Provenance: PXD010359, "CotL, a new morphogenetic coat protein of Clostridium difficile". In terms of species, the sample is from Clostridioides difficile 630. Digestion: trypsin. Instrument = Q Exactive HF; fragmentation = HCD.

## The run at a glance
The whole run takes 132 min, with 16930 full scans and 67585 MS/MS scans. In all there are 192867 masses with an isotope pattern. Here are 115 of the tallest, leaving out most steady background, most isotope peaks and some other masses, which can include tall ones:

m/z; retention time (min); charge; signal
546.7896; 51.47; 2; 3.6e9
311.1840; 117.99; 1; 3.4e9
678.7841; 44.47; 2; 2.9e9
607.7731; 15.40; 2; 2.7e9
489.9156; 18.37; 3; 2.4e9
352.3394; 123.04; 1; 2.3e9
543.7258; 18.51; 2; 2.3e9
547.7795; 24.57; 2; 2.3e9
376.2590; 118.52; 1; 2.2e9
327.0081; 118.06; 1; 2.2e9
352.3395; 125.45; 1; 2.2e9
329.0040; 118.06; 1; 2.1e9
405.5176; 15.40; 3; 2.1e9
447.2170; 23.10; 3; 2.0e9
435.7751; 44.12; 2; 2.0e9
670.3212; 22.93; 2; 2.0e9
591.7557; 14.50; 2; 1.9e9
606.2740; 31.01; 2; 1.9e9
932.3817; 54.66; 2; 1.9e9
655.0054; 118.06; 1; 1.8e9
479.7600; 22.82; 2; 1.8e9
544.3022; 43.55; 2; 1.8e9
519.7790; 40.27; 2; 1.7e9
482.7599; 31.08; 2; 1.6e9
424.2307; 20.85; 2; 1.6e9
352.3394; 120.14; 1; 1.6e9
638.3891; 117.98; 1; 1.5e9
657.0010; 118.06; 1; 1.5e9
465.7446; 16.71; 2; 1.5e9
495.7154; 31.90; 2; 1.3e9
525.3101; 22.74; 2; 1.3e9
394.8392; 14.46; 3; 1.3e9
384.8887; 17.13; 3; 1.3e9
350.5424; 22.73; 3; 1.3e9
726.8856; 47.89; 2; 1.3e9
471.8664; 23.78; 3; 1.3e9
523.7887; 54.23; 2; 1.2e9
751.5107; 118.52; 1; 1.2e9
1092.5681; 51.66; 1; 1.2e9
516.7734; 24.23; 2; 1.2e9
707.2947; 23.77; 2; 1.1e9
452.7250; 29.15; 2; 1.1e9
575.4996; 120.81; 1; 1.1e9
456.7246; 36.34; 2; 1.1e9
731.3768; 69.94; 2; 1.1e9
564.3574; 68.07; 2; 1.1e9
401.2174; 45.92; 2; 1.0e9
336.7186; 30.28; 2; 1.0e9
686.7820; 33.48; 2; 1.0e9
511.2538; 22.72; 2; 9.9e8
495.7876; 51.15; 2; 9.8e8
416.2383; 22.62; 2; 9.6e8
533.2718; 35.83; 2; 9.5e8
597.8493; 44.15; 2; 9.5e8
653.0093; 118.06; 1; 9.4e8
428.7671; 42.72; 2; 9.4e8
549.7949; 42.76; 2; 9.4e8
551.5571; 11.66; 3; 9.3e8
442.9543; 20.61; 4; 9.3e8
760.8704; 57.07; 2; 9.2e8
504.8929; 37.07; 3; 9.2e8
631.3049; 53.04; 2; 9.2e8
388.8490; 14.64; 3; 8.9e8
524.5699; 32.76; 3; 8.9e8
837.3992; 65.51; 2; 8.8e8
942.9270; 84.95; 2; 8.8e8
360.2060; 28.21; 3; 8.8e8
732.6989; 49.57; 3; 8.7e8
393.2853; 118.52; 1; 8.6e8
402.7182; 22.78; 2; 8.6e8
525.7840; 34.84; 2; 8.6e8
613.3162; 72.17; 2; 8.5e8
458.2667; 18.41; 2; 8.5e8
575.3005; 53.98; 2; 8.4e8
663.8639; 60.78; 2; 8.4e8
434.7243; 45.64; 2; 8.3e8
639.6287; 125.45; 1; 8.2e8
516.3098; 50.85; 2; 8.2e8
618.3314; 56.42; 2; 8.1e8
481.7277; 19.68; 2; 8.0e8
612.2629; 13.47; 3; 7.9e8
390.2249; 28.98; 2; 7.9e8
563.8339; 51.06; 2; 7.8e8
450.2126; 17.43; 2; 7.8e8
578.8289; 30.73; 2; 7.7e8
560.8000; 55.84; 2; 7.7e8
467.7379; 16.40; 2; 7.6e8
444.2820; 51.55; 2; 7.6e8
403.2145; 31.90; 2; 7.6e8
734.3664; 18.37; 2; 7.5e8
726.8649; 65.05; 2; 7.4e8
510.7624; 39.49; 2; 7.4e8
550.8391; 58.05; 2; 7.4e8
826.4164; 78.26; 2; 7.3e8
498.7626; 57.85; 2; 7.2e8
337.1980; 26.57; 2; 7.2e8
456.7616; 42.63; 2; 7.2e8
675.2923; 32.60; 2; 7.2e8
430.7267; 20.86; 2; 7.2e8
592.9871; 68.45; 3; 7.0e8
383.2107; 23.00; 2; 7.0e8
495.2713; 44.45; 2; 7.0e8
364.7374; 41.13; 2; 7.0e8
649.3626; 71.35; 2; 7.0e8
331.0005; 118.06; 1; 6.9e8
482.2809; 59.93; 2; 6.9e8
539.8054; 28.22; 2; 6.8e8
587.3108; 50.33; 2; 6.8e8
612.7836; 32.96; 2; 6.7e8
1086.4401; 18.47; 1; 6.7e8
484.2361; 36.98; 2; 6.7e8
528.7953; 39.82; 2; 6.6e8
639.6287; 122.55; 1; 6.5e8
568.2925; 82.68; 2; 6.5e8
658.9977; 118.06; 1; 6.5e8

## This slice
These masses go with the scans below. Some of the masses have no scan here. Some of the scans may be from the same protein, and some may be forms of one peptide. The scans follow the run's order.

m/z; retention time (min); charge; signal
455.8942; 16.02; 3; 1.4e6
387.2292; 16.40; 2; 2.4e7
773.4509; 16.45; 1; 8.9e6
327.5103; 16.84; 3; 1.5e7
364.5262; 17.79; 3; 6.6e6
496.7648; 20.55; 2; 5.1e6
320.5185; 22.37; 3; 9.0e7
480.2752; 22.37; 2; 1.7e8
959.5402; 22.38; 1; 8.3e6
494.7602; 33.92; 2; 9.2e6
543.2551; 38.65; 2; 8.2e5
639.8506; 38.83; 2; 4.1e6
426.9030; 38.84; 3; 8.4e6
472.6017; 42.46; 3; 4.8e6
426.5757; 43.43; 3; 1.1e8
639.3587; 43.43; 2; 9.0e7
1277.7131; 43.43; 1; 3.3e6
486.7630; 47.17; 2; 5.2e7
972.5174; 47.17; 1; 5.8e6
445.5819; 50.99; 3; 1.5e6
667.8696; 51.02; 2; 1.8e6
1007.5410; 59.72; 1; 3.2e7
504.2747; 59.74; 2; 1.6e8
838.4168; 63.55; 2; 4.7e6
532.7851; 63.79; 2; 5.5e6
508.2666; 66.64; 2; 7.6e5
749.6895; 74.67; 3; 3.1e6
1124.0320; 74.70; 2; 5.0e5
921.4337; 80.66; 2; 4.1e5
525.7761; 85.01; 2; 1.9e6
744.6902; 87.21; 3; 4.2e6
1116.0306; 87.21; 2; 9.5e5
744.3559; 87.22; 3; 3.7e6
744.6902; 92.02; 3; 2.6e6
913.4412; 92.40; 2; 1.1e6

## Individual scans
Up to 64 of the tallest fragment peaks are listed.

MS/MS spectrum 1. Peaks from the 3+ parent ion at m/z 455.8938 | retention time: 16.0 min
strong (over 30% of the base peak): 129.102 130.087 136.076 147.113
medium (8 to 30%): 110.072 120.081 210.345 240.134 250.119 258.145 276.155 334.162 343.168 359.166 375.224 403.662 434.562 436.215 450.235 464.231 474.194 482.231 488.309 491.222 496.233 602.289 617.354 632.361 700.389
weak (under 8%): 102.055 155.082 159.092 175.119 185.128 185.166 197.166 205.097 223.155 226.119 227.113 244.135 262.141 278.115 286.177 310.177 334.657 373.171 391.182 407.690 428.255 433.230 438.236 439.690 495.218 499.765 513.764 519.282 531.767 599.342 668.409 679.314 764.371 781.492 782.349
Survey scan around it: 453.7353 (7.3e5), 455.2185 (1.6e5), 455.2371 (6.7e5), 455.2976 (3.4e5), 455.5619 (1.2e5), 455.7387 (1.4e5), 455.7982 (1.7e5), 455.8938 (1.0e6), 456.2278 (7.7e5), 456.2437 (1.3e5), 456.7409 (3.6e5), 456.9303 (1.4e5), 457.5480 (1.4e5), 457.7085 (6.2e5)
Best hit: SRDDKM[Oxidation]ELVEK
Chance of being right: 99%
Source protein: Carbon monoxide dehydrogenase (cooS, Q18CR1)
What each peak is: 102.055 -> immonium E, 129.102 -> y1-H2O, 130.087 -> y1-NH3, 147.113 -> y1, 227.113 -> b2-NH3, 258.145 -> y2-H2O, 276.155 -> y2, 359.166 -> b3, 375.224 -> y3, 434.562 -> precursor-CH4SO+++, 438.236 -> y7-NH3++, 439.690 -> b7++, 474.194 -> b4, 488.309 -> y4, 496.233 -> b8++, 599.342 -> y5-H2O, 602.289 -> b5, 617.354 -> y5, 700.389 -> y6-CH4SO, 764.371 -> y6

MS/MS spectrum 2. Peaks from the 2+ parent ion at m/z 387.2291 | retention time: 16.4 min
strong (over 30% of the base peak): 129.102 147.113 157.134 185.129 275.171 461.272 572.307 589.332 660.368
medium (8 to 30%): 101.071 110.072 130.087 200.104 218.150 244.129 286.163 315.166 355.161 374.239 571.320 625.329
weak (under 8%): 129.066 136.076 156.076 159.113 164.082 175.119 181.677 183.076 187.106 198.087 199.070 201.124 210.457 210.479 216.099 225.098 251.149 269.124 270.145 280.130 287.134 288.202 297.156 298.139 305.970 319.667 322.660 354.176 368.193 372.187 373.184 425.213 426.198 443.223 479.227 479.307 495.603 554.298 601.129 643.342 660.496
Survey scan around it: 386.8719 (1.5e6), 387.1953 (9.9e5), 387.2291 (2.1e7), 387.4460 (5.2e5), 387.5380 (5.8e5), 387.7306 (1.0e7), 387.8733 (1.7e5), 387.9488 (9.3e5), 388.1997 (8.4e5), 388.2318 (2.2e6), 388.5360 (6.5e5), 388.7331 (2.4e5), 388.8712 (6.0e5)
Best hit: LAQSVGAK
Chance of being right: 99%
Source protein: Carbon monoxide dehydrogenase (cooS, Q18CR1)
What each peak is: 101.071 -> immonium Q, 129.066 -> GA internal, 129.102 -> y1-H2O, 130.087 -> y1-NH3, 147.113 -> y1, 157.134 -> a2, 159.113 -> SV-CO internal, 185.129 -> b2, 187.106 -> SV internal, 198.087 -> QS-H2O internal, 200.104 -> AQ internal, 201.124 -> y2-NH3, 216.099 -> QS internal, 218.150 -> y2, 244.129 -> SVG internal, 269.124 -> AQS-H2O internal, 275.171 -> y3, 286.163 -> y6-H2O++, 287.134 -> AQS internal, 297.156 -> QSV-H2O internal, 315.166 -> QSV internal, 372.187 -> QSVG internal, 374.239 -> y4, 461.272 -> y5, 571.320 -> y6-H2O, 572.307 -> y6-NH3, 589.332 -> y6, 643.342 -> y7-NH3, 660.368 -> y7

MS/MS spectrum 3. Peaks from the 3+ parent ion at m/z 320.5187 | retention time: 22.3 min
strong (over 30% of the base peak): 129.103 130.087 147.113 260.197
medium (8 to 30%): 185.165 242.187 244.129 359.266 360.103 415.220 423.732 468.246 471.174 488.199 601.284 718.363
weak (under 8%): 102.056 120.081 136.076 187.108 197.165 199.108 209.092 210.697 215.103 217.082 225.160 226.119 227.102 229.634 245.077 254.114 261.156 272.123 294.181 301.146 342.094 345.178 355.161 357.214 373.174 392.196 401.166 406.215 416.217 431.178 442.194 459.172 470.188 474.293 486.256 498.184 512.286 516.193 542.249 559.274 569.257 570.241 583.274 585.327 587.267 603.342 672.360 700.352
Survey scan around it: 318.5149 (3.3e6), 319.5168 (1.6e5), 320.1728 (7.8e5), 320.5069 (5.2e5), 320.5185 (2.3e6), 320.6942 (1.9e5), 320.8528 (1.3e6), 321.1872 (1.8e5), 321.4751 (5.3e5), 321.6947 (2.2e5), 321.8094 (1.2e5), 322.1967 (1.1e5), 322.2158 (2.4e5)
Best hit: LKDEDVIK
Chance of being right: 99%
Source protein: Carbon monoxide dehydrogenase (cooS, Q18CR1)
What each peak is: 102.056 -> immonium E, 129.103 -> y1-H2O, 130.087 -> y1-NH3, 147.113 -> y1, 187.108 -> DV-CO internal, 215.103 -> DV internal, 217.082 -> DE-CO internal, 225.160 -> b2-NH3, 242.187 -> b2, 244.129 -> KD internal, 245.077 -> DE internal, 260.197 -> y2, 301.146 -> b5++, 342.094 -> DED-H2O internal, 355.161 -> KDE-H2O internal, 357.214 -> b3, 359.266 -> y3, 360.103 -> DED internal, 373.174 -> KDE internal, 415.220 -> y7-NH3++, 423.732 -> y7++, 459.172 -> DEDV internal, 468.246 -> b4-H2O, 474.293 -> y4, 486.256 -> b4, 488.199 -> KDED internal, 583.274 -> b5-H2O, 585.327 -> y5-H2O, 601.284 -> b5, 603.342 -> y5, 672.360 -> a6, 700.352 -> b6, 718.363 -> y6

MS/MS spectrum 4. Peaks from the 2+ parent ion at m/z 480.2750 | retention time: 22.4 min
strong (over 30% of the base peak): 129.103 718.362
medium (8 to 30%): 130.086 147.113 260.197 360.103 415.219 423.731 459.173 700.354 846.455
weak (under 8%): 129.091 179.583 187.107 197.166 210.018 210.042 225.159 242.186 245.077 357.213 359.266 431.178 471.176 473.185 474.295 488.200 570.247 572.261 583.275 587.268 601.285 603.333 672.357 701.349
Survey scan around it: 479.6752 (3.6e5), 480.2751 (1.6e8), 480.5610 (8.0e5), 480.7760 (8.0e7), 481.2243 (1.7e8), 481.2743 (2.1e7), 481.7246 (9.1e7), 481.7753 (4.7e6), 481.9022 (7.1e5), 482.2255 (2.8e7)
Same neutral mass as scan 3, at another charge and at about the same time. Shared peaks include that scan's b6, y1, y2, y3, y4, y5, y6 and y7++.
Best hit: LKDEDVIK
Chance of being right: 99%
Source protein: Carbon monoxide dehydrogenase (cooS, Q18CR1)
What each peak is: 129.103 -> y1-H2O, 130.086 -> y1-NH3, 147.113 -> y1, 225.159 -> b2-NH3, 242.186 -> b2, 245.077 -> DE internal, 260.197 -> y2, 357.213 -> b3, 359.266 -> y3, 360.103 -> DED internal, 415.219 -> y7-NH3++, 423.731 -> y7++, 459.173 -> DEDV internal, 474.295 -> y4, 488.200 -> KDED internal, 583.275 -> b5-H2O, 601.285 -> b5, 603.333 -> y5, 672.357 -> a6, 700.354 -> b6, 718.362 -> y6, 846.455 -> y7

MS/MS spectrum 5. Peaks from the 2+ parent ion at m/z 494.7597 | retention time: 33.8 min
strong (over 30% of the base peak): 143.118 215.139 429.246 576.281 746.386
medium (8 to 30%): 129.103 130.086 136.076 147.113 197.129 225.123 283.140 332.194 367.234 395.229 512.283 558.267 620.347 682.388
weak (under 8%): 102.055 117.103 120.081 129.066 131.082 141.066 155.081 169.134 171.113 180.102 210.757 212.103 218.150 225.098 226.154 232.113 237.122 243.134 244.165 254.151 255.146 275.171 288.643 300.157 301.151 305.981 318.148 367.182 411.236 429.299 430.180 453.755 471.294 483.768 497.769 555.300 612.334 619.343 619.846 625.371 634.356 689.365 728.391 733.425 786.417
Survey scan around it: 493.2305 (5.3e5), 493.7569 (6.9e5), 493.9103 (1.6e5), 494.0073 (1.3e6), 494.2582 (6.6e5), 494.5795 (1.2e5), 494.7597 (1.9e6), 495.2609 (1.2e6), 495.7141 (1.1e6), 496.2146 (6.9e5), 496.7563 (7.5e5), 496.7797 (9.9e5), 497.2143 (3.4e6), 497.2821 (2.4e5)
Best hit: ELGIM[Oxidation]PGGAK
Chance of being right: 99%
Source protein: Carbon monoxide dehydrogenase (cooS, Q18CR1)
What each peak is: 102.055 -> a1, 129.066 -> GA internal, 129.103 -> y1-H2O, 130.086 -> y1-NH3, 143.118 -> LG-CO internal, 147.113 -> y1, 155.081 -> PG internal, 171.113 -> LG internal, 212.103 -> PGG internal, 215.139 -> a2, 218.150 -> y2, 225.123 -> b2-H2O, 243.134 -> b2, 275.171 -> y3, 283.140 -> PGGA internal, 288.643 -> y6++, 300.157 -> b3, 318.148 -> GIM[Oxidation] internal, 332.194 -> y4, 395.229 -> b4-H2O, 429.246 -> y5, 512.283 -> y6-CH4SO, 576.281 -> y6, 625.371 -> y7-CH4SO, 682.388 -> y8-CH4SO, 689.365 -> y7, 746.386 -> y8

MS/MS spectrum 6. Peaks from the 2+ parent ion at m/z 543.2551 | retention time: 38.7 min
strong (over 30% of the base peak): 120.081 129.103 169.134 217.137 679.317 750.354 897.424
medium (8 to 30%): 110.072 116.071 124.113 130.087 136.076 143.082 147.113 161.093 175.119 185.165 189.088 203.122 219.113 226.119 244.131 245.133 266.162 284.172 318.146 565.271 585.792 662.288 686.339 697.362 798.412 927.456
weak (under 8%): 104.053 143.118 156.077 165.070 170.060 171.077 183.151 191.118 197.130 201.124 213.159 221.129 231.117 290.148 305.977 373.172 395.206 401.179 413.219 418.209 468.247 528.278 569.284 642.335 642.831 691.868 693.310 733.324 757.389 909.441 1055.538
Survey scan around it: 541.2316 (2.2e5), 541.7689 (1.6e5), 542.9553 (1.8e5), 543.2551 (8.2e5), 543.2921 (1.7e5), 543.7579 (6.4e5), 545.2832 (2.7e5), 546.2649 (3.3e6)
Best hit: STFANFQDR
Chance of being right: 99%
Source protein: Carbon monoxide dehydrogenase (cooS, Q18CR1)
What each peak is: 120.081 -> immonium F, 161.093 -> a2, 171.077 -> b2-H2O, 175.119 -> y1, 189.088 -> b2, 290.148 -> y2, 318.146 -> b3-H2O, 401.179 -> y3-NH3, 418.209 -> y3, 565.271 -> y4, 662.288 -> y5-NH3, 679.317 -> y5, 733.324 -> y6-NH3, 750.354 -> y6, 897.424 -> y7

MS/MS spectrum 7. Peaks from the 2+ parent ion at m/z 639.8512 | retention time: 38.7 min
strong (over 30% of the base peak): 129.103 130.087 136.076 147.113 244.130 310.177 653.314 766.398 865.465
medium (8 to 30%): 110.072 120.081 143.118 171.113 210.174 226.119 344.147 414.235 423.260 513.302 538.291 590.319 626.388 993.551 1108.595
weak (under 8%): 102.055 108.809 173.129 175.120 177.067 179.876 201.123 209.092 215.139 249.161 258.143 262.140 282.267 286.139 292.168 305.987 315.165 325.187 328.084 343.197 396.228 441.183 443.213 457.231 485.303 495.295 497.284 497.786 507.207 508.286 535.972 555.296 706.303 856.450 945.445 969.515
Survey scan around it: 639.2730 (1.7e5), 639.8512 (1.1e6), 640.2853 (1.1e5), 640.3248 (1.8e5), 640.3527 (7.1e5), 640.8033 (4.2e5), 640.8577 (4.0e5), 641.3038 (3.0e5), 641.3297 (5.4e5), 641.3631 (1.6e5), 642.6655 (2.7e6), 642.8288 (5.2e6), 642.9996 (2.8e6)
Best hit: VADKVIN[Deamidated]DLYK
Chance of being right: 99%
Source protein: Carbon monoxide dehydrogenase (cooS, Q18CR1)
What each peak is: 129.103 -> y1-H2O, 130.087 -> y1-NH3, 136.076 -> immonium Y, 143.118 -> a2, 147.113 -> y1, 171.113 -> b2, 244.130 -> DK internal, 258.143 -> a3, 286.139 -> b3, 292.168 -> y2-H2O, 310.177 -> y2, 315.165 -> ADK internal, 343.197 -> DKV internal, 344.147 -> IN[Deamidated]D internal, 396.228 -> b4-H2O, 414.235 -> b4, 423.260 -> y3, 443.213 -> VIN[Deamidated]D internal, 457.231 -> IN[Deamidated]DL internal, 495.295 -> b5-H2O, 497.284 -> y8++, 497.786 -> y8++ M+1, 507.207 -> N[Deamidated]DLY internal, 513.302 -> b5, 538.291 -> y4, 590.319 -> y10++, 626.388 -> b6, 653.314 -> y5, 766.398 -> y6, 856.450 -> b8, 865.465 -> y7, 969.515 -> b9, 993.551 -> y8, 1108.595 -> y9

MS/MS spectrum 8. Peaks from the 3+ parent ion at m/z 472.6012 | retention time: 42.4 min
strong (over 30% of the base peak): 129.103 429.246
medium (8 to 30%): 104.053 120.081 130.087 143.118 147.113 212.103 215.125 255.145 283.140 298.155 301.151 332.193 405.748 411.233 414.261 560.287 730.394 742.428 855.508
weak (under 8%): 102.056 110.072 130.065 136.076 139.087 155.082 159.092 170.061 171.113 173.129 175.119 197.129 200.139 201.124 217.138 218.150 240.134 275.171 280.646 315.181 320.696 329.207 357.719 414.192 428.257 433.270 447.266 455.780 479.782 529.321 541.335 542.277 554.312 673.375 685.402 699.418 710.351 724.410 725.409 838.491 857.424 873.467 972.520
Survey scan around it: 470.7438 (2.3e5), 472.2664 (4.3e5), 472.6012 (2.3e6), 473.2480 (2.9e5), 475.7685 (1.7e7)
Best hit: KWKELGIMPGGAK with an M+1 precursor
Chance of being right: 99%
Source protein: Carbon monoxide dehydrogenase (cooS, Q18CR1)
What each peak is: 102.056 -> immonium E, 104.053 -> immonium M, 129.103 -> y1-H2O, 130.087 -> y1-NH3, 143.118 -> LG-CO internal, 147.113 -> y1, 155.082 -> PG internal, 159.092 -> immonium W, 171.113 -> LG internal, 200.139 -> y2-H2O, 201.124 -> y2-NH3, 212.103 -> PGG internal, 215.125 -> y5++, 218.150 -> y2, 275.171 -> y3, 280.646 -> y6++, 283.140 -> PGGA internal, 298.155 -> b2-NH3, 315.181 -> b2, 332.193 -> y4, 428.257 -> b7++, 429.246 -> y5, 554.312 -> b4-H2O, 560.287 -> y6, 673.375 -> y7, 685.402 -> b5, 724.410 -> b6-H2O, 725.409 -> b6-H2O M+1, 730.394 -> y8, 742.428 -> b6, 838.491 -> b7-NH3, 855.508 -> b7, 972.520 -> y10

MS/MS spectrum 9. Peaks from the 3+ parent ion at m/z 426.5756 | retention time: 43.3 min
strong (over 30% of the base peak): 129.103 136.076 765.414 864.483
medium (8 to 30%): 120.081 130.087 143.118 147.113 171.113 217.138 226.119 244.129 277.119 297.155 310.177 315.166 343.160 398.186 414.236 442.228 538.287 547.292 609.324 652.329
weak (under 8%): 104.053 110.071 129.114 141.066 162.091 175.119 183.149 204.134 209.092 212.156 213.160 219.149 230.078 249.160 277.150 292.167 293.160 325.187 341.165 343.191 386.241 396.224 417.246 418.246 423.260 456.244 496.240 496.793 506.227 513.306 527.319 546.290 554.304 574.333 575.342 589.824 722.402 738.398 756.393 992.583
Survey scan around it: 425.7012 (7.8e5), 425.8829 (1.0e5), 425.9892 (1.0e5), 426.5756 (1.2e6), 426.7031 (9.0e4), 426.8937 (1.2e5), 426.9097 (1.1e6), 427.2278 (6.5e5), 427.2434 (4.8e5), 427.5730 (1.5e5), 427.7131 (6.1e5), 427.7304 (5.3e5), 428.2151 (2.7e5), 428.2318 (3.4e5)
Compared with scan 7, this peptide measures about 0.98 Da lighter. Shared peaks include that scan's b2, b4, b5, y1, y2, y3 and y4. Moved by the same mass, divided by the ion's charge: that scan's y5 to 652.329, y6 to 765.414, y7 to 864.483, y8 to 992.583, y8++ to 496.793.
Best hit: VADKVINDLYK
Chance of being right: 99%
Source protein: Carbon monoxide dehydrogenase (cooS, Q18CR1)
What each peak is: 129.103 -> y1-H2O, 130.087 -> y1-NH3, 136.076 -> immonium Y, 143.118 -> a2, 147.113 -> y1, 171.113 -> b2, 213.160 -> VI internal, 230.078 -> ND internal, 244.129 -> DK internal, 292.167 -> y2-H2O, 310.177 -> y2, 315.166 -> ADK internal, 343.160 -> IND internal, 386.241 -> a4, 396.224 -> b4-H2O, 414.236 -> b4, 423.260 -> y3, 442.228 -> VIND internal, 456.244 -> INDL internal, 496.793 -> y8++, 506.227 -> NDLY internal, 513.306 -> b5, 538.287 -> y4, 554.304 -> y9++, 589.824 -> y10++, 652.329 -> y5, 765.414 -> y6, 864.483 -> y7, 992.583 -> y8

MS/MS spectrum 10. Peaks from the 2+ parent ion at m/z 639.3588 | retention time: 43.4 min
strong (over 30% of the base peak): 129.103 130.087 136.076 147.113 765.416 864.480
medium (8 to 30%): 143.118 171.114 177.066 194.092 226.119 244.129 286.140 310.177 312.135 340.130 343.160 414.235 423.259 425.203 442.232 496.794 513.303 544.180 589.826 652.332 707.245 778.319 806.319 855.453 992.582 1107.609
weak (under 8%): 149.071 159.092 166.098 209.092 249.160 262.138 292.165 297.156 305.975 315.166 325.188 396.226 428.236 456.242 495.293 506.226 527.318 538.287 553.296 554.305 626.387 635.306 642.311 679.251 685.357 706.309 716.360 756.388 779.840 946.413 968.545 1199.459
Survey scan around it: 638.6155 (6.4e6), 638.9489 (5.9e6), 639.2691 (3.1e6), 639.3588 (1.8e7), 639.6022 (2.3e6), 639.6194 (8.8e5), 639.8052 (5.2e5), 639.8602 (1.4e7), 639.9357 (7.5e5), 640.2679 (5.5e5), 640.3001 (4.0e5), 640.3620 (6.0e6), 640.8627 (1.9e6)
The same neutral mass as scan 9, in a different charge state and at about the same time. Recurring here: that scan's y4, y5, y6, y7, y8, y8++, y9++ and y10++.
Best hit: VADKVINDLYK
Chance of being right: 99%
Source protein: Carbon monoxide dehydrogenase (cooS, Q18CR1)
What each peak is: 129.103 -> y1-H2O, 130.087 -> y1-NH3, 136.076 -> immonium Y, 143.118 -> a2, 147.113 -> y1, 171.114 -> b2, 244.129 -> DK internal, 286.140 -> b3, 292.165 -> y2-H2O, 310.177 -> y2, 315.166 -> ADK internal, 343.160 -> IND internal, 396.226 -> b4-H2O, 414.235 -> b4, 423.259 -> y3, 428.236 -> b8++, 442.232 -> VIND internal, 495.293 -> b5-H2O, 496.794 -> y8++, 506.226 -> NDLY internal, 513.303 -> b5, 538.287 -> y4, 554.305 -> y9++, 589.826 -> y10++, 626.387 -> b6, 635.306 -> y5-NH3, 652.332 -> y5, 765.416 -> y6, 855.453 -> b8, 864.480 -> y7, 968.545 -> b9, 992.582 -> y8, 1107.609 -> y9

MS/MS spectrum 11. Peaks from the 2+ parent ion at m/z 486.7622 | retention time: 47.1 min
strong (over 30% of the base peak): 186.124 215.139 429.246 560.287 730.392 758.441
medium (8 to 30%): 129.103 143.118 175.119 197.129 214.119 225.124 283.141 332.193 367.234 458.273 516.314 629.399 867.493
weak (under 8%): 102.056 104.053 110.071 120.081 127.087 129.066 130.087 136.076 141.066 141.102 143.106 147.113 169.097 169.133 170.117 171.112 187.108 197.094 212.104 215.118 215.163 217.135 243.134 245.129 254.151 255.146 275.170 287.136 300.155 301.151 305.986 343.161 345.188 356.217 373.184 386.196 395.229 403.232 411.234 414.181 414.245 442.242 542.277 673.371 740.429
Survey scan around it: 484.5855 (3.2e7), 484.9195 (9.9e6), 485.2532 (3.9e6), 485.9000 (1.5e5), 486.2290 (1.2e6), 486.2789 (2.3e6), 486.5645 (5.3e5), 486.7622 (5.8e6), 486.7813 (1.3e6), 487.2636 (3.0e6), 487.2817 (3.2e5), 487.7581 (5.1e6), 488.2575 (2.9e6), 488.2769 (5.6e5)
Relative to scan 5, this peptide measures about 16.00 Da lighter. Recurring here: scan 5's b2, b3, y1, y3, y4 and y5. Moved by the same mass: scan 5's y6 to 560.287, y7 to 673.371, y8 to 730.392.
Best hit: ELGIMPGGAK
Chance of being right: 99%
Source protein: Carbon monoxide dehydrogenase (cooS, Q18CR1)
What each peak is: 102.056 -> a1, 104.053 -> immonium M, 129.066 -> GA internal, 129.103 -> y1-H2O, 130.087 -> y1-NH3, 143.118 -> LG-CO internal, 147.113 -> y1, 171.112 -> LG internal, 212.104 -> PGG internal, 215.139 -> a2, 225.124 -> b2-H2O, 243.134 -> b2, 275.170 -> y3, 283.141 -> PGGA internal, 300.155 -> b3, 332.193 -> y4, 395.229 -> b4-H2O, 429.246 -> y5, 560.287 -> y6, 673.371 -> y7, 730.392 -> y8

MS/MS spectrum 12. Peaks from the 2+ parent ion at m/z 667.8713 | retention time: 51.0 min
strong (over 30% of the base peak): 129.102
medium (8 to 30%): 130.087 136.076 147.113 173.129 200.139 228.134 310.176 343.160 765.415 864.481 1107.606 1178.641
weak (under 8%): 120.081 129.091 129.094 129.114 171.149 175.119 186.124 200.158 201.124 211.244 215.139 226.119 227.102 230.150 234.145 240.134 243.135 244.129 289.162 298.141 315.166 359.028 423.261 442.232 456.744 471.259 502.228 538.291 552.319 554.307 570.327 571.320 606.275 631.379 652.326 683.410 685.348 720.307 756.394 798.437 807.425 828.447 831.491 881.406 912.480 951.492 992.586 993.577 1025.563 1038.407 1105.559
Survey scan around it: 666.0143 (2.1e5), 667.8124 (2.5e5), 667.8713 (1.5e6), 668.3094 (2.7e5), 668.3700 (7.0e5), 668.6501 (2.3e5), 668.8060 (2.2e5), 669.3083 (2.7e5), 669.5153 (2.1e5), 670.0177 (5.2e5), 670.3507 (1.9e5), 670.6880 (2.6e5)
Against scan 9, the neutral mass is about 57.02 Da heavier. Shared peaks include that scan's y2, y3, y4, y5, y6, y7, y8 and y9++. Shifted by that mass: scan 9's b2 to 228.134, b4 to 471.259, b5 to 570.327.
Best hit: [Carbamidomethyl]-VADKVINDLYK
Chance of being right: 85%
Source protein: Carbon monoxide dehydrogenase (cooS, Q18CR1)
What each peak is: 129.102 -> a1, 130.087 -> y1-NH3, 136.076 -> immonium Y, 147.113 -> y1, 200.139 -> a2, 228.134 -> b2, 244.129 -> DK internal, 310.176 -> y2, 315.166 -> a3, 343.160 -> b3, 423.261 -> y3, 442.232 -> VIND internal, 456.744 -> b8++, 471.259 -> b4, 538.291 -> y4, 552.319 -> b5-H2O, 554.307 -> y9++, 570.327 -> b5, 652.326 -> y5, 683.410 -> b6, 765.415 -> y6, 864.481 -> y7, 912.480 -> b8, 992.586 -> y8, 1025.563 -> b9, 1107.606 -> y9, 1178.641 -> y10

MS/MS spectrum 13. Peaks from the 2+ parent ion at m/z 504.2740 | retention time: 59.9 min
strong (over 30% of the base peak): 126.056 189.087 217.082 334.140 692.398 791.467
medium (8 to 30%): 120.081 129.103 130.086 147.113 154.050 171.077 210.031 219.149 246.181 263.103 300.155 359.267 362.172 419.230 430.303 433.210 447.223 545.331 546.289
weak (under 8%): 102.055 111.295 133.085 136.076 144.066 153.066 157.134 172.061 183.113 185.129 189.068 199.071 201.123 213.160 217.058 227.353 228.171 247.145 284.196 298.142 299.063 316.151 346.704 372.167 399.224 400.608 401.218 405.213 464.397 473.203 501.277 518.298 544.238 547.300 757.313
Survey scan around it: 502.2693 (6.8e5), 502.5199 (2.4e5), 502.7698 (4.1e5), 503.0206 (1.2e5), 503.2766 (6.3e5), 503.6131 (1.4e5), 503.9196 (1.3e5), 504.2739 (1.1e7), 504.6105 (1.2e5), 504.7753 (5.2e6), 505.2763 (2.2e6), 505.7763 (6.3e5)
Best hit: SEVFDAIVK
Chance of being right: 99%
Source protein: Carbon monoxide dehydrogenase (cooS, Q18CR1)
What each peak is: 102.055 -> immonium E, 120.081 -> immonium F, 129.103 -> y1-H2O, 130.086 -> y1-NH3, 147.113 -> y1, 157.134 -> AI-CO internal, 185.129 -> AI internal, 189.087 -> a2, 199.071 -> b2-H2O, 213.160 -> IV internal, 217.082 -> b2, 219.149 -> VF-CO internal, 228.171 -> y2-H2O, 246.181 -> y2, 247.145 -> VF internal, 263.103 -> FD internal, 284.196 -> AIV internal, 298.142 -> b3-H2O, 300.155 -> DAI internal, 316.151 -> b3, 334.140 -> FDA internal, 346.704 -> y6++, 359.267 -> y3, 362.172 -> VFD internal, 399.224 -> DAIV internal, 430.303 -> y4, 433.210 -> VFDA internal, 447.223 -> FDAI internal, 545.331 -> y5, 692.398 -> y6, 791.467 -> y7

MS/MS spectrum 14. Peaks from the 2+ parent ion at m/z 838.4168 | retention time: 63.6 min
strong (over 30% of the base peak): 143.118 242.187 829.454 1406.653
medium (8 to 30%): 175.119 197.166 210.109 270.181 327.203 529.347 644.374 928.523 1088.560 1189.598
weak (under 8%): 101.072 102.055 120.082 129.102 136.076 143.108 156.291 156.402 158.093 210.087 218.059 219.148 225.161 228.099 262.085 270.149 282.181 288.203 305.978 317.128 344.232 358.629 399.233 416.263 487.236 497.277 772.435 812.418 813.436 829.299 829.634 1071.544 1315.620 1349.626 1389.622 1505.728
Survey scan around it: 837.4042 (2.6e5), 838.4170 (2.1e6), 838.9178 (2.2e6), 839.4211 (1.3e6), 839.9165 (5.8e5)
Best hit: [Carbamidomethyl]-LVGC[Carbamidomethyl]TC[Carbamidomethyl]VGQDLQLR
Chance of being right: 85%
Source protein: Carbon monoxide dehydrogenase (cooS, Q18CR1)
What each peak is: 101.072 -> immonium Q, 143.118 -> a1, 158.093 -> y1-NH3, 175.119 -> y1, 218.059 -> GC[Carbamidomethyl] internal, 242.187 -> a2, 262.085 -> C[Carbamidomethyl]T internal, 270.181 -> b2, 288.203 -> y2, 317.128 -> VGC[Carbamidomethyl] internal, 327.203 -> b3, 399.233 -> y3-NH3, 416.263 -> y3, 487.236 -> b4, 529.347 -> y4, 644.374 -> y5, 772.435 -> y6, 829.454 -> y7, 928.523 -> y8, 1088.560 -> y9, 1189.598 -> y10, 1349.626 -> y11, 1389.622 -> y12-NH3, 1406.653 -> y12, 1505.728 -> y13

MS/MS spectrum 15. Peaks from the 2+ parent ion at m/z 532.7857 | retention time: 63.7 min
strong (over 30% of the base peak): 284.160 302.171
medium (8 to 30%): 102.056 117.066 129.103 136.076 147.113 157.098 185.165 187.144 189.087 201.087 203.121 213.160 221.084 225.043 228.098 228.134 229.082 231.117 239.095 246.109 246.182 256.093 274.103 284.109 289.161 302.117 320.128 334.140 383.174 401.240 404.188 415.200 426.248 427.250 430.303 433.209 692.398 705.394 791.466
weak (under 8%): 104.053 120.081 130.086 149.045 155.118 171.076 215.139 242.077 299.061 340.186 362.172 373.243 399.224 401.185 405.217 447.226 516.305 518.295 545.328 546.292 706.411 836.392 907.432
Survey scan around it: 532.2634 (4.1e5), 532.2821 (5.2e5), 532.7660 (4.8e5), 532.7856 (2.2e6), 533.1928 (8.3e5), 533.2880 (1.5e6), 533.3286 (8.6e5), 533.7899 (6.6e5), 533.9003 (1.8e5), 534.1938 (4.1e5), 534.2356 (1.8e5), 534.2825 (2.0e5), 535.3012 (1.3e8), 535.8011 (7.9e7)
Against scan 13, this peptide measures about 57.02 Da heavier. Recurring here: that scan's y1, y2, y4, y5, y6 and y7. Moved by the same mass: scan 13's b2 to 274.103.
Best hit: [Carbamidomethyl]-SEVFDAIVK
Chance of being right: 65%
Lower-ranked matches: SE[Carbamidomethyl]VFDAIVK, probability 10%
The doubt is over which residue is modified.
Source protein: Carbon monoxide dehydrogenase (cooS, Q18CR1), if the peptide is right
What each peak is for the first candidate: 102.056 -> immonium E, 117.066 -> a1, 120.081 -> immonium F, 129.103 -> y1-H2O, 130.086 -> y1-NH3, 147.113 -> y1, 246.109 -> a2, 246.182 -> y2, 256.093 -> b2-H2O, 274.103 -> b2, 334.140 -> FDA internal, 362.172 -> VFD internal, 399.224 -> DAIV internal, 430.303 -> y4, 433.209 -> VFDA internal, 447.226 -> FDAI internal, 545.328 -> y5, 692.398 -> y6, 791.466 -> y7

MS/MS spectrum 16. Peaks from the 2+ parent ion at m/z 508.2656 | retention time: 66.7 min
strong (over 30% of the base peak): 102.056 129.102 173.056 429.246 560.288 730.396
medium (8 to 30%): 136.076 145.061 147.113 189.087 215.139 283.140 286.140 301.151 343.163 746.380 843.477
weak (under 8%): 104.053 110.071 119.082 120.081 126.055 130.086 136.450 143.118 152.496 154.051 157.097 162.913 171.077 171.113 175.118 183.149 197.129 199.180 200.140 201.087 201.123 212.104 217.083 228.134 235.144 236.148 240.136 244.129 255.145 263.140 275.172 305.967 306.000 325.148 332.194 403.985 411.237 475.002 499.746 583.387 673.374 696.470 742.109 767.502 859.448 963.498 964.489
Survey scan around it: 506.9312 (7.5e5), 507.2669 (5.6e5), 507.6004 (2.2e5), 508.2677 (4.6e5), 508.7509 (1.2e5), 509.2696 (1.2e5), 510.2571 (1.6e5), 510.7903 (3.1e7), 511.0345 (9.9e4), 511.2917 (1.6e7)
Compared with scan 11, the neutral mass is about 43.01 Da heavier. The peaks in common include scan 11's y1, y3, y4, y5, y6, y7 and y8. Moved by the same mass: scan 11's b2 to 286.140, b3 to 343.163.
Best hit: [Carbamyl]-ELGIMPGGAK
Chance of being right: 90%
Source protein: Carbon monoxide dehydrogenase (cooS, Q18CR1)
What each peak is: 102.056 -> immonium E, 104.053 -> immonium M, 129.102 -> y1-H2O, 130.086 -> y1-NH3, 143.118 -> LG-CO internal, 145.061 -> a1, 147.113 -> y1, 171.113 -> LG internal, 173.056 -> b1, 200.140 -> y2-H2O, 201.123 -> y2-NH3, 212.104 -> PGG internal, 275.172 -> y3, 283.140 -> PGGA internal, 286.140 -> b2, 325.148 -> b3-H2O, 332.194 -> y4, 343.163 -> b3, 429.246 -> y5, 560.288 -> y6, 673.374 -> y7, 730.396 -> y8, 843.477 -> y9

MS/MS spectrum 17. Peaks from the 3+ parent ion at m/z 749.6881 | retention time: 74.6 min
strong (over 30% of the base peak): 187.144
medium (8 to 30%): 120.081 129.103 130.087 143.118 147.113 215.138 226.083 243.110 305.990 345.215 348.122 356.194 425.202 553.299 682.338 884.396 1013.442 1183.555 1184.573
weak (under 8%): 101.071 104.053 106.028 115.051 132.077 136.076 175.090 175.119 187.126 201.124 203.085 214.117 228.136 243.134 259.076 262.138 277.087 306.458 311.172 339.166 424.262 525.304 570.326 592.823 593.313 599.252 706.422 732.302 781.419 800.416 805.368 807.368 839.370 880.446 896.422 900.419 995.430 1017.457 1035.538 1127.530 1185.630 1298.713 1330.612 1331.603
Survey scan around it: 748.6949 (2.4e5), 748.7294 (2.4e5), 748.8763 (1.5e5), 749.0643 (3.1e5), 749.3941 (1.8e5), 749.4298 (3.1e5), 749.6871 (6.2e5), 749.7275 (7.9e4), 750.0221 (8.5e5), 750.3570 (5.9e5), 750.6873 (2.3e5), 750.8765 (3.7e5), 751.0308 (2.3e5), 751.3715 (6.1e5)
Best hit: TLNQLAEM[Oxidation]FGIESDEKYDK
Chance of being right: 99%
Source protein: Carbon monoxide dehydrogenase (cooS, Q18CR1)
What each peak is: 101.071 -> immonium Q, 104.053 -> immonium M, 120.081 -> immonium F, 129.103 -> y1-H2O, 130.087 -> y1-NH3, 136.076 -> immonium Y, 147.113 -> y1, 187.144 -> a2, 215.138 -> b2, 243.110 -> NQ internal, 243.134 -> IE internal, 259.076 -> EM[Oxidation]-H2O internal, 262.138 -> y2, 277.087 -> EM[Oxidation] internal, 311.172 -> b3-H2O, 348.122 -> AEM[Oxidation] internal, 356.194 -> LNQ internal, 425.202 -> y3, 553.299 -> y4, 570.326 -> b5, 682.338 -> y5, 807.368 -> y14-CH4SO++, 839.370 -> y14++, 884.396 -> y7, 900.419 -> b8-NH3, 995.430 -> y8-H2O, 1013.442 -> y8, 1183.555 -> y10, 1330.612 -> y11

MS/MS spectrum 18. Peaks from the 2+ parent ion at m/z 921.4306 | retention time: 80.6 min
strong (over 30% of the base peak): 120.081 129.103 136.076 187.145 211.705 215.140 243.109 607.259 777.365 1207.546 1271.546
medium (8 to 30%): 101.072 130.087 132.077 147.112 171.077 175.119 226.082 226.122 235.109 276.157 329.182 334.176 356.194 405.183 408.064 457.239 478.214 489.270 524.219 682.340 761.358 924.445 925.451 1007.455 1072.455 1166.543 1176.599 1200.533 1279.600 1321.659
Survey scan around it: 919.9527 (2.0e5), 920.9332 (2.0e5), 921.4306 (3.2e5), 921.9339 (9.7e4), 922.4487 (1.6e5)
Best hit: TLNQLAEM[Oxidation]FGIESDEK with an M+1 precursor
Chance of being right: 85%
Source protein: Carbon monoxide dehydrogenase (cooS, Q18CR1)
What each peak is: 101.072 -> immonium Q, 120.081 -> immonium F, 129.103 -> y1-H2O, 130.087 -> y1-NH3, 147.112 -> y1, 187.145 -> a2, 215.140 -> b2, 243.109 -> NQ internal, 276.157 -> y2, 329.182 -> b3, 356.194 -> LNQ internal, 457.239 -> b4, 478.214 -> y4, 607.259 -> y5, 777.365 -> y7, 924.445 -> y8, 925.451 -> y8 M+1, 1200.533 -> y10, 1207.546 -> y11-CH4SO, 1271.546 -> y11

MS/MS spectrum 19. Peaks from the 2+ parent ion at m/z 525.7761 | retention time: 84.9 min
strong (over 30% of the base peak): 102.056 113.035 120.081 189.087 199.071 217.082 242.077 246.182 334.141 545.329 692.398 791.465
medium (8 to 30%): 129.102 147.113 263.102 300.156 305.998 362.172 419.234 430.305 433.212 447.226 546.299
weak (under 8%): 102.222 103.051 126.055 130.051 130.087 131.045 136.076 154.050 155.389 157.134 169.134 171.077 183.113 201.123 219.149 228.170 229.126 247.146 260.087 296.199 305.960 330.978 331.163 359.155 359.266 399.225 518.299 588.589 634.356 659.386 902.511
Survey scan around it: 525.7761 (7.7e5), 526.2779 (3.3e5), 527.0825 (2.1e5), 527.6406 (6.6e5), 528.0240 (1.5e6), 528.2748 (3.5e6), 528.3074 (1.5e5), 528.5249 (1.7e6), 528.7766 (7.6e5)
Compared with scan 13, the neutral mass is about 43.00 Da heavier. The peaks in common include scan 13's y1, y2, y3, y4, y5, y6 and y7. Moved by the same mass: that scan's b2 to 260.087, b3 to 359.155.
Best hit: [Carbamyl]-SEVFDAIVK
Chance of being right: 90%
Source protein: Carbon monoxide dehydrogenase (cooS, Q18CR1)
What each peak is: 102.056 -> immonium E, 103.051 -> a1, 120.081 -> immonium F, 129.102 -> y1-H2O, 130.087 -> y1-NH3, 131.045 -> b1, 147.113 -> y1, 219.149 -> VF-CO internal, 228.170 -> y2-H2O, 242.077 -> b2-H2O, 246.182 -> y2, 247.146 -> VF internal, 260.087 -> b2, 263.102 -> FD internal, 300.156 -> DAI internal, 331.163 -> a3, 334.141 -> FDA internal, 359.155 -> b3, 359.266 -> y3, 362.172 -> VFD internal, 399.225 -> DAIV internal, 430.305 -> y4, 447.226 -> FDAI internal, 545.329 -> y5, 692.398 -> y6, 791.465 -> y7

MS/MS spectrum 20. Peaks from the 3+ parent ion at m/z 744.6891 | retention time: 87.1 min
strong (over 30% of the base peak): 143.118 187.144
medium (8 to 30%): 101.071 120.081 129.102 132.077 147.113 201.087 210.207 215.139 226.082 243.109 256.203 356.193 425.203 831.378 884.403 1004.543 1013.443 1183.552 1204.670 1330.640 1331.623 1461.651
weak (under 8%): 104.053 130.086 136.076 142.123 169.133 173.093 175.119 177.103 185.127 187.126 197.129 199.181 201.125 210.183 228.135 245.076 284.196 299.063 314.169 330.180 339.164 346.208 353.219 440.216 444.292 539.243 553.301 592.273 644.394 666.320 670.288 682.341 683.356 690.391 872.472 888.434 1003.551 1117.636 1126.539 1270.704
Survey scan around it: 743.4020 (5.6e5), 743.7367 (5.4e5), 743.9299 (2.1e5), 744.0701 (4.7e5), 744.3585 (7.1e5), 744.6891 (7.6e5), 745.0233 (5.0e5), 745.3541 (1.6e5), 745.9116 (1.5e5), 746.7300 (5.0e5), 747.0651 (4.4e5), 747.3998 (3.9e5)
Best hit: TLNQLAEMFGIESDEKYDK with an M+1 precursor
Chance of being right: 98%
Source protein: Carbon monoxide dehydrogenase (cooS, Q18CR1)
What each peak is: 101.071 -> immonium Q, 104.053 -> immonium M, 120.081 -> immonium F, 129.102 -> y1-H2O, 130.086 -> y1-NH3, 136.076 -> immonium Y, 147.113 -> y1, 173.093 -> AE-CO internal, 185.127 -> LA internal, 187.144 -> a2, 197.129 -> b2-H2O, 201.087 -> AE internal, 215.139 -> b2, 228.135 -> LN internal, 243.109 -> NQ internal, 245.076 -> DE internal, 314.169 -> LAE internal, 356.193 -> LNQ internal, 425.203 -> y3, 440.216 -> b4-NH3, 553.301 -> y4, 592.273 -> y10++, 682.341 -> y5, 831.378 -> y14++, 884.403 -> y7, 1013.443 -> y8, 1126.539 -> y9, 1183.552 -> y10, 1461.651 -> y12

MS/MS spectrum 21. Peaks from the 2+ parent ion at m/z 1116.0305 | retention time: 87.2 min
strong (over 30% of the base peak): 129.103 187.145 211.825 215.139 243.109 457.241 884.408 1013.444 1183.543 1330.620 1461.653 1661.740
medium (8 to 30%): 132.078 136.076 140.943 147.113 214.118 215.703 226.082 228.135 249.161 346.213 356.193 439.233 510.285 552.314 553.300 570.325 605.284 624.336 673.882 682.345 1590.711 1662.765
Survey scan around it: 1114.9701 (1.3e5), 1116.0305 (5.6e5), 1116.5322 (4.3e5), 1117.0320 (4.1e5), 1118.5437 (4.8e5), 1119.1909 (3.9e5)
Against scan 17, the neutral mass is about 16.00 Da lighter. Recurring here: scan 17's b5, y1, y4, y5, y7, y8, y10 and y11.
Best hit: TLNQLAEMFGIESDEKYDK
Chance of being right: 99%
Source protein: Carbon monoxide dehydrogenase (cooS, Q18CR1)
What each peak is: 129.103 -> y1-H2O, 136.076 -> immonium Y, 147.113 -> y1, 187.145 -> a2, 215.139 -> b2, 228.135 -> LN internal, 243.109 -> NQ internal, 356.193 -> LNQ internal, 439.233 -> b4-H2O, 457.241 -> b4, 552.314 -> b5-H2O, 553.300 -> y4, 570.325 -> b5, 624.336 -> b6-NH3, 682.345 -> y5, 884.408 -> y7, 1013.444 -> y8, 1183.543 -> y10, 1330.620 -> y11, 1461.653 -> y12, 1590.711 -> y13, 1661.740 -> y14

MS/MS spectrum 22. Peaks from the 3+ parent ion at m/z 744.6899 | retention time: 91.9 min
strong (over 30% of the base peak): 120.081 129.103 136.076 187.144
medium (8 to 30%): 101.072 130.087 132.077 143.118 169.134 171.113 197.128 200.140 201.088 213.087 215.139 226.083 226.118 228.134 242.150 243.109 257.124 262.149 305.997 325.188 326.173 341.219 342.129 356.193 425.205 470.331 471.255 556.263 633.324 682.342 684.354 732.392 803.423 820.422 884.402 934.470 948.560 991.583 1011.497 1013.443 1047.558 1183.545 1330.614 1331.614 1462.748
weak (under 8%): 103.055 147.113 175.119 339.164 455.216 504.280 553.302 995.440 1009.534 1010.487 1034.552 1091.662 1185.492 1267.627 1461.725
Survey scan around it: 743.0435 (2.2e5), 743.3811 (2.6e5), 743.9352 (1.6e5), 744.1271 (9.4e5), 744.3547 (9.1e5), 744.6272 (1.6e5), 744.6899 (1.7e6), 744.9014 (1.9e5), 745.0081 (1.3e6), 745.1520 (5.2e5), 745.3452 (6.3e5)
Best hit: TLNQLAEMFGIESDEKYDK with an M+1 precursor
Chance of being right: 98%
Source protein: Carbon monoxide dehydrogenase (cooS, Q18CR1)
What each peak is: 101.072 -> immonium Q, 120.081 -> immonium F, 129.103 -> y1-H2O, 130.087 -> y1-NH3, 136.076 -> immonium Y, 147.113 -> y1, 187.144 -> a2, 197.128 -> b2-H2O, 215.139 -> b2, 356.193 -> LNQ internal, 425.205 -> y3, 553.302 -> y4, 682.342 -> y5, 884.402 -> y7, 995.440 -> y8-H2O, 1013.443 -> y8, 1183.545 -> y10, 1330.614 -> y11, 1331.614 -> y11 M+1

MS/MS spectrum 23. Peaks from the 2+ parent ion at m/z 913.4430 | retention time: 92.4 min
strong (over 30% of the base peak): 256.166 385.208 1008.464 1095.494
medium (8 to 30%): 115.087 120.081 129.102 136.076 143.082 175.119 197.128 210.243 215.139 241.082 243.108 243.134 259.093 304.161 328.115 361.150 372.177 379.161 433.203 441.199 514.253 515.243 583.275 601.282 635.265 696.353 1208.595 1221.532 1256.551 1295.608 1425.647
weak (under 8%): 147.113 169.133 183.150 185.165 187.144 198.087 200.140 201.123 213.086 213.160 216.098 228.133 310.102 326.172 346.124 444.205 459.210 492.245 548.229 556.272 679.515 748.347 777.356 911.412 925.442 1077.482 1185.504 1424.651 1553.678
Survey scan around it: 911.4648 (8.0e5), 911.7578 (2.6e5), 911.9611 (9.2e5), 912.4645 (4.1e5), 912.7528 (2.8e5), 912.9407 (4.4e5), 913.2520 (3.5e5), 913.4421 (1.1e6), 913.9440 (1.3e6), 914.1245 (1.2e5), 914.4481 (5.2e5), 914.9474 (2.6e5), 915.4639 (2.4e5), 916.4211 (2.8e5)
Best hit: not identified

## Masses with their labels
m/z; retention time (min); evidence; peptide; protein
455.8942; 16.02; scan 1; SRDDKM[Oxidation]ELVEK; cooS
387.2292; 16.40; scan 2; LAQSVGAK; cooS
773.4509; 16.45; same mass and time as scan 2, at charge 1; LAQSVGAK; cooS
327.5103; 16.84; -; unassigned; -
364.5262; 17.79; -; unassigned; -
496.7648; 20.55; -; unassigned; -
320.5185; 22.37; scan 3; LKDEDVIK; cooS
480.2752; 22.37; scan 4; LKDEDVIK; cooS
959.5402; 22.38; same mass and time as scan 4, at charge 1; LKDEDVIK; cooS
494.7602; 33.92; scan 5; ELGIM[Oxidation]PGGAK; cooS
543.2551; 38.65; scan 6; STFANFQDR; cooS
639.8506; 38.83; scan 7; VADKVIN[Deamidated]DLYK; cooS
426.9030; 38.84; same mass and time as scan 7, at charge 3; VADKVIN[Deamidated]DLYK; cooS
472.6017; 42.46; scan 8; KWKELGIMPGGAK with an M+1 precursor; cooS
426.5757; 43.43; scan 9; VADKVINDLYK; cooS
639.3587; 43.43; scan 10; VADKVINDLYK; cooS
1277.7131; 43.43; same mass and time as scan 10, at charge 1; VADKVINDLYK; cooS
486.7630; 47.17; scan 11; ELGIMPGGAK; cooS
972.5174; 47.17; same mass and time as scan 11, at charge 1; ELGIMPGGAK; cooS
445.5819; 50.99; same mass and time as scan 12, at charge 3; [Carbamidomethyl]-VADKVINDLYK; cooS
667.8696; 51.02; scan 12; [Carbamidomethyl]-VADKVINDLYK; cooS
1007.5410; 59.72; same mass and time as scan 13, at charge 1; SEVFDAIVK; cooS
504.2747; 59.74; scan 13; SEVFDAIVK; cooS
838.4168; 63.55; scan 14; [Carbamidomethyl]-LVGC[Carbamidomethyl]TC[Carbamidomethyl]VGQDLQLR; cooS
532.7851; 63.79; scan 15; [Carbamidomethyl]-SEVFDAIVK (uncertain); cooS, if the peptide is right
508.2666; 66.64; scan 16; [Carbamyl]-ELGIMPGGAK; cooS
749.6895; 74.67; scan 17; TLNQLAEM[Oxidation]FGIESDEKYDK; cooS
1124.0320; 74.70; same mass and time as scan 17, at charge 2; TLNQLAEM[Oxidation]FGIESDEKYDK; cooS
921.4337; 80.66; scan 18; TLNQLAEM[Oxidation]FGIESDEK with an M+1 precursor; cooS
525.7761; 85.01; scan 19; [Carbamyl]-SEVFDAIVK; cooS
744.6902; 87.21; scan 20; TLNQLAEMFGIESDEKYDK with an M+1 precursor; cooS
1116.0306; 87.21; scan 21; TLNQLAEMFGIESDEKYDK; cooS
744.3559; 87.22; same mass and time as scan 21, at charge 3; TLNQLAEMFGIESDEKYDK; cooS
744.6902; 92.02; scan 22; TLNQLAEMFGIESDEKYDK with an M+1 precursor; cooS
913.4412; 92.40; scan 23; unassigned; -

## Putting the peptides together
- Scans 1, 2, 3, 4, 5, 6, 7, 8, 9, 10, 11, 12, 13, 14, 16, 17, 18, 19, 20, 21 and 22: 11 peptides of Carbon monoxide dehydrogenase (cooS, Q18CR1). These scans cover residues 116-134, 138-159, 168-189, 258-282 and 286-299 of its 633 residues. Scan 15 may belong here too.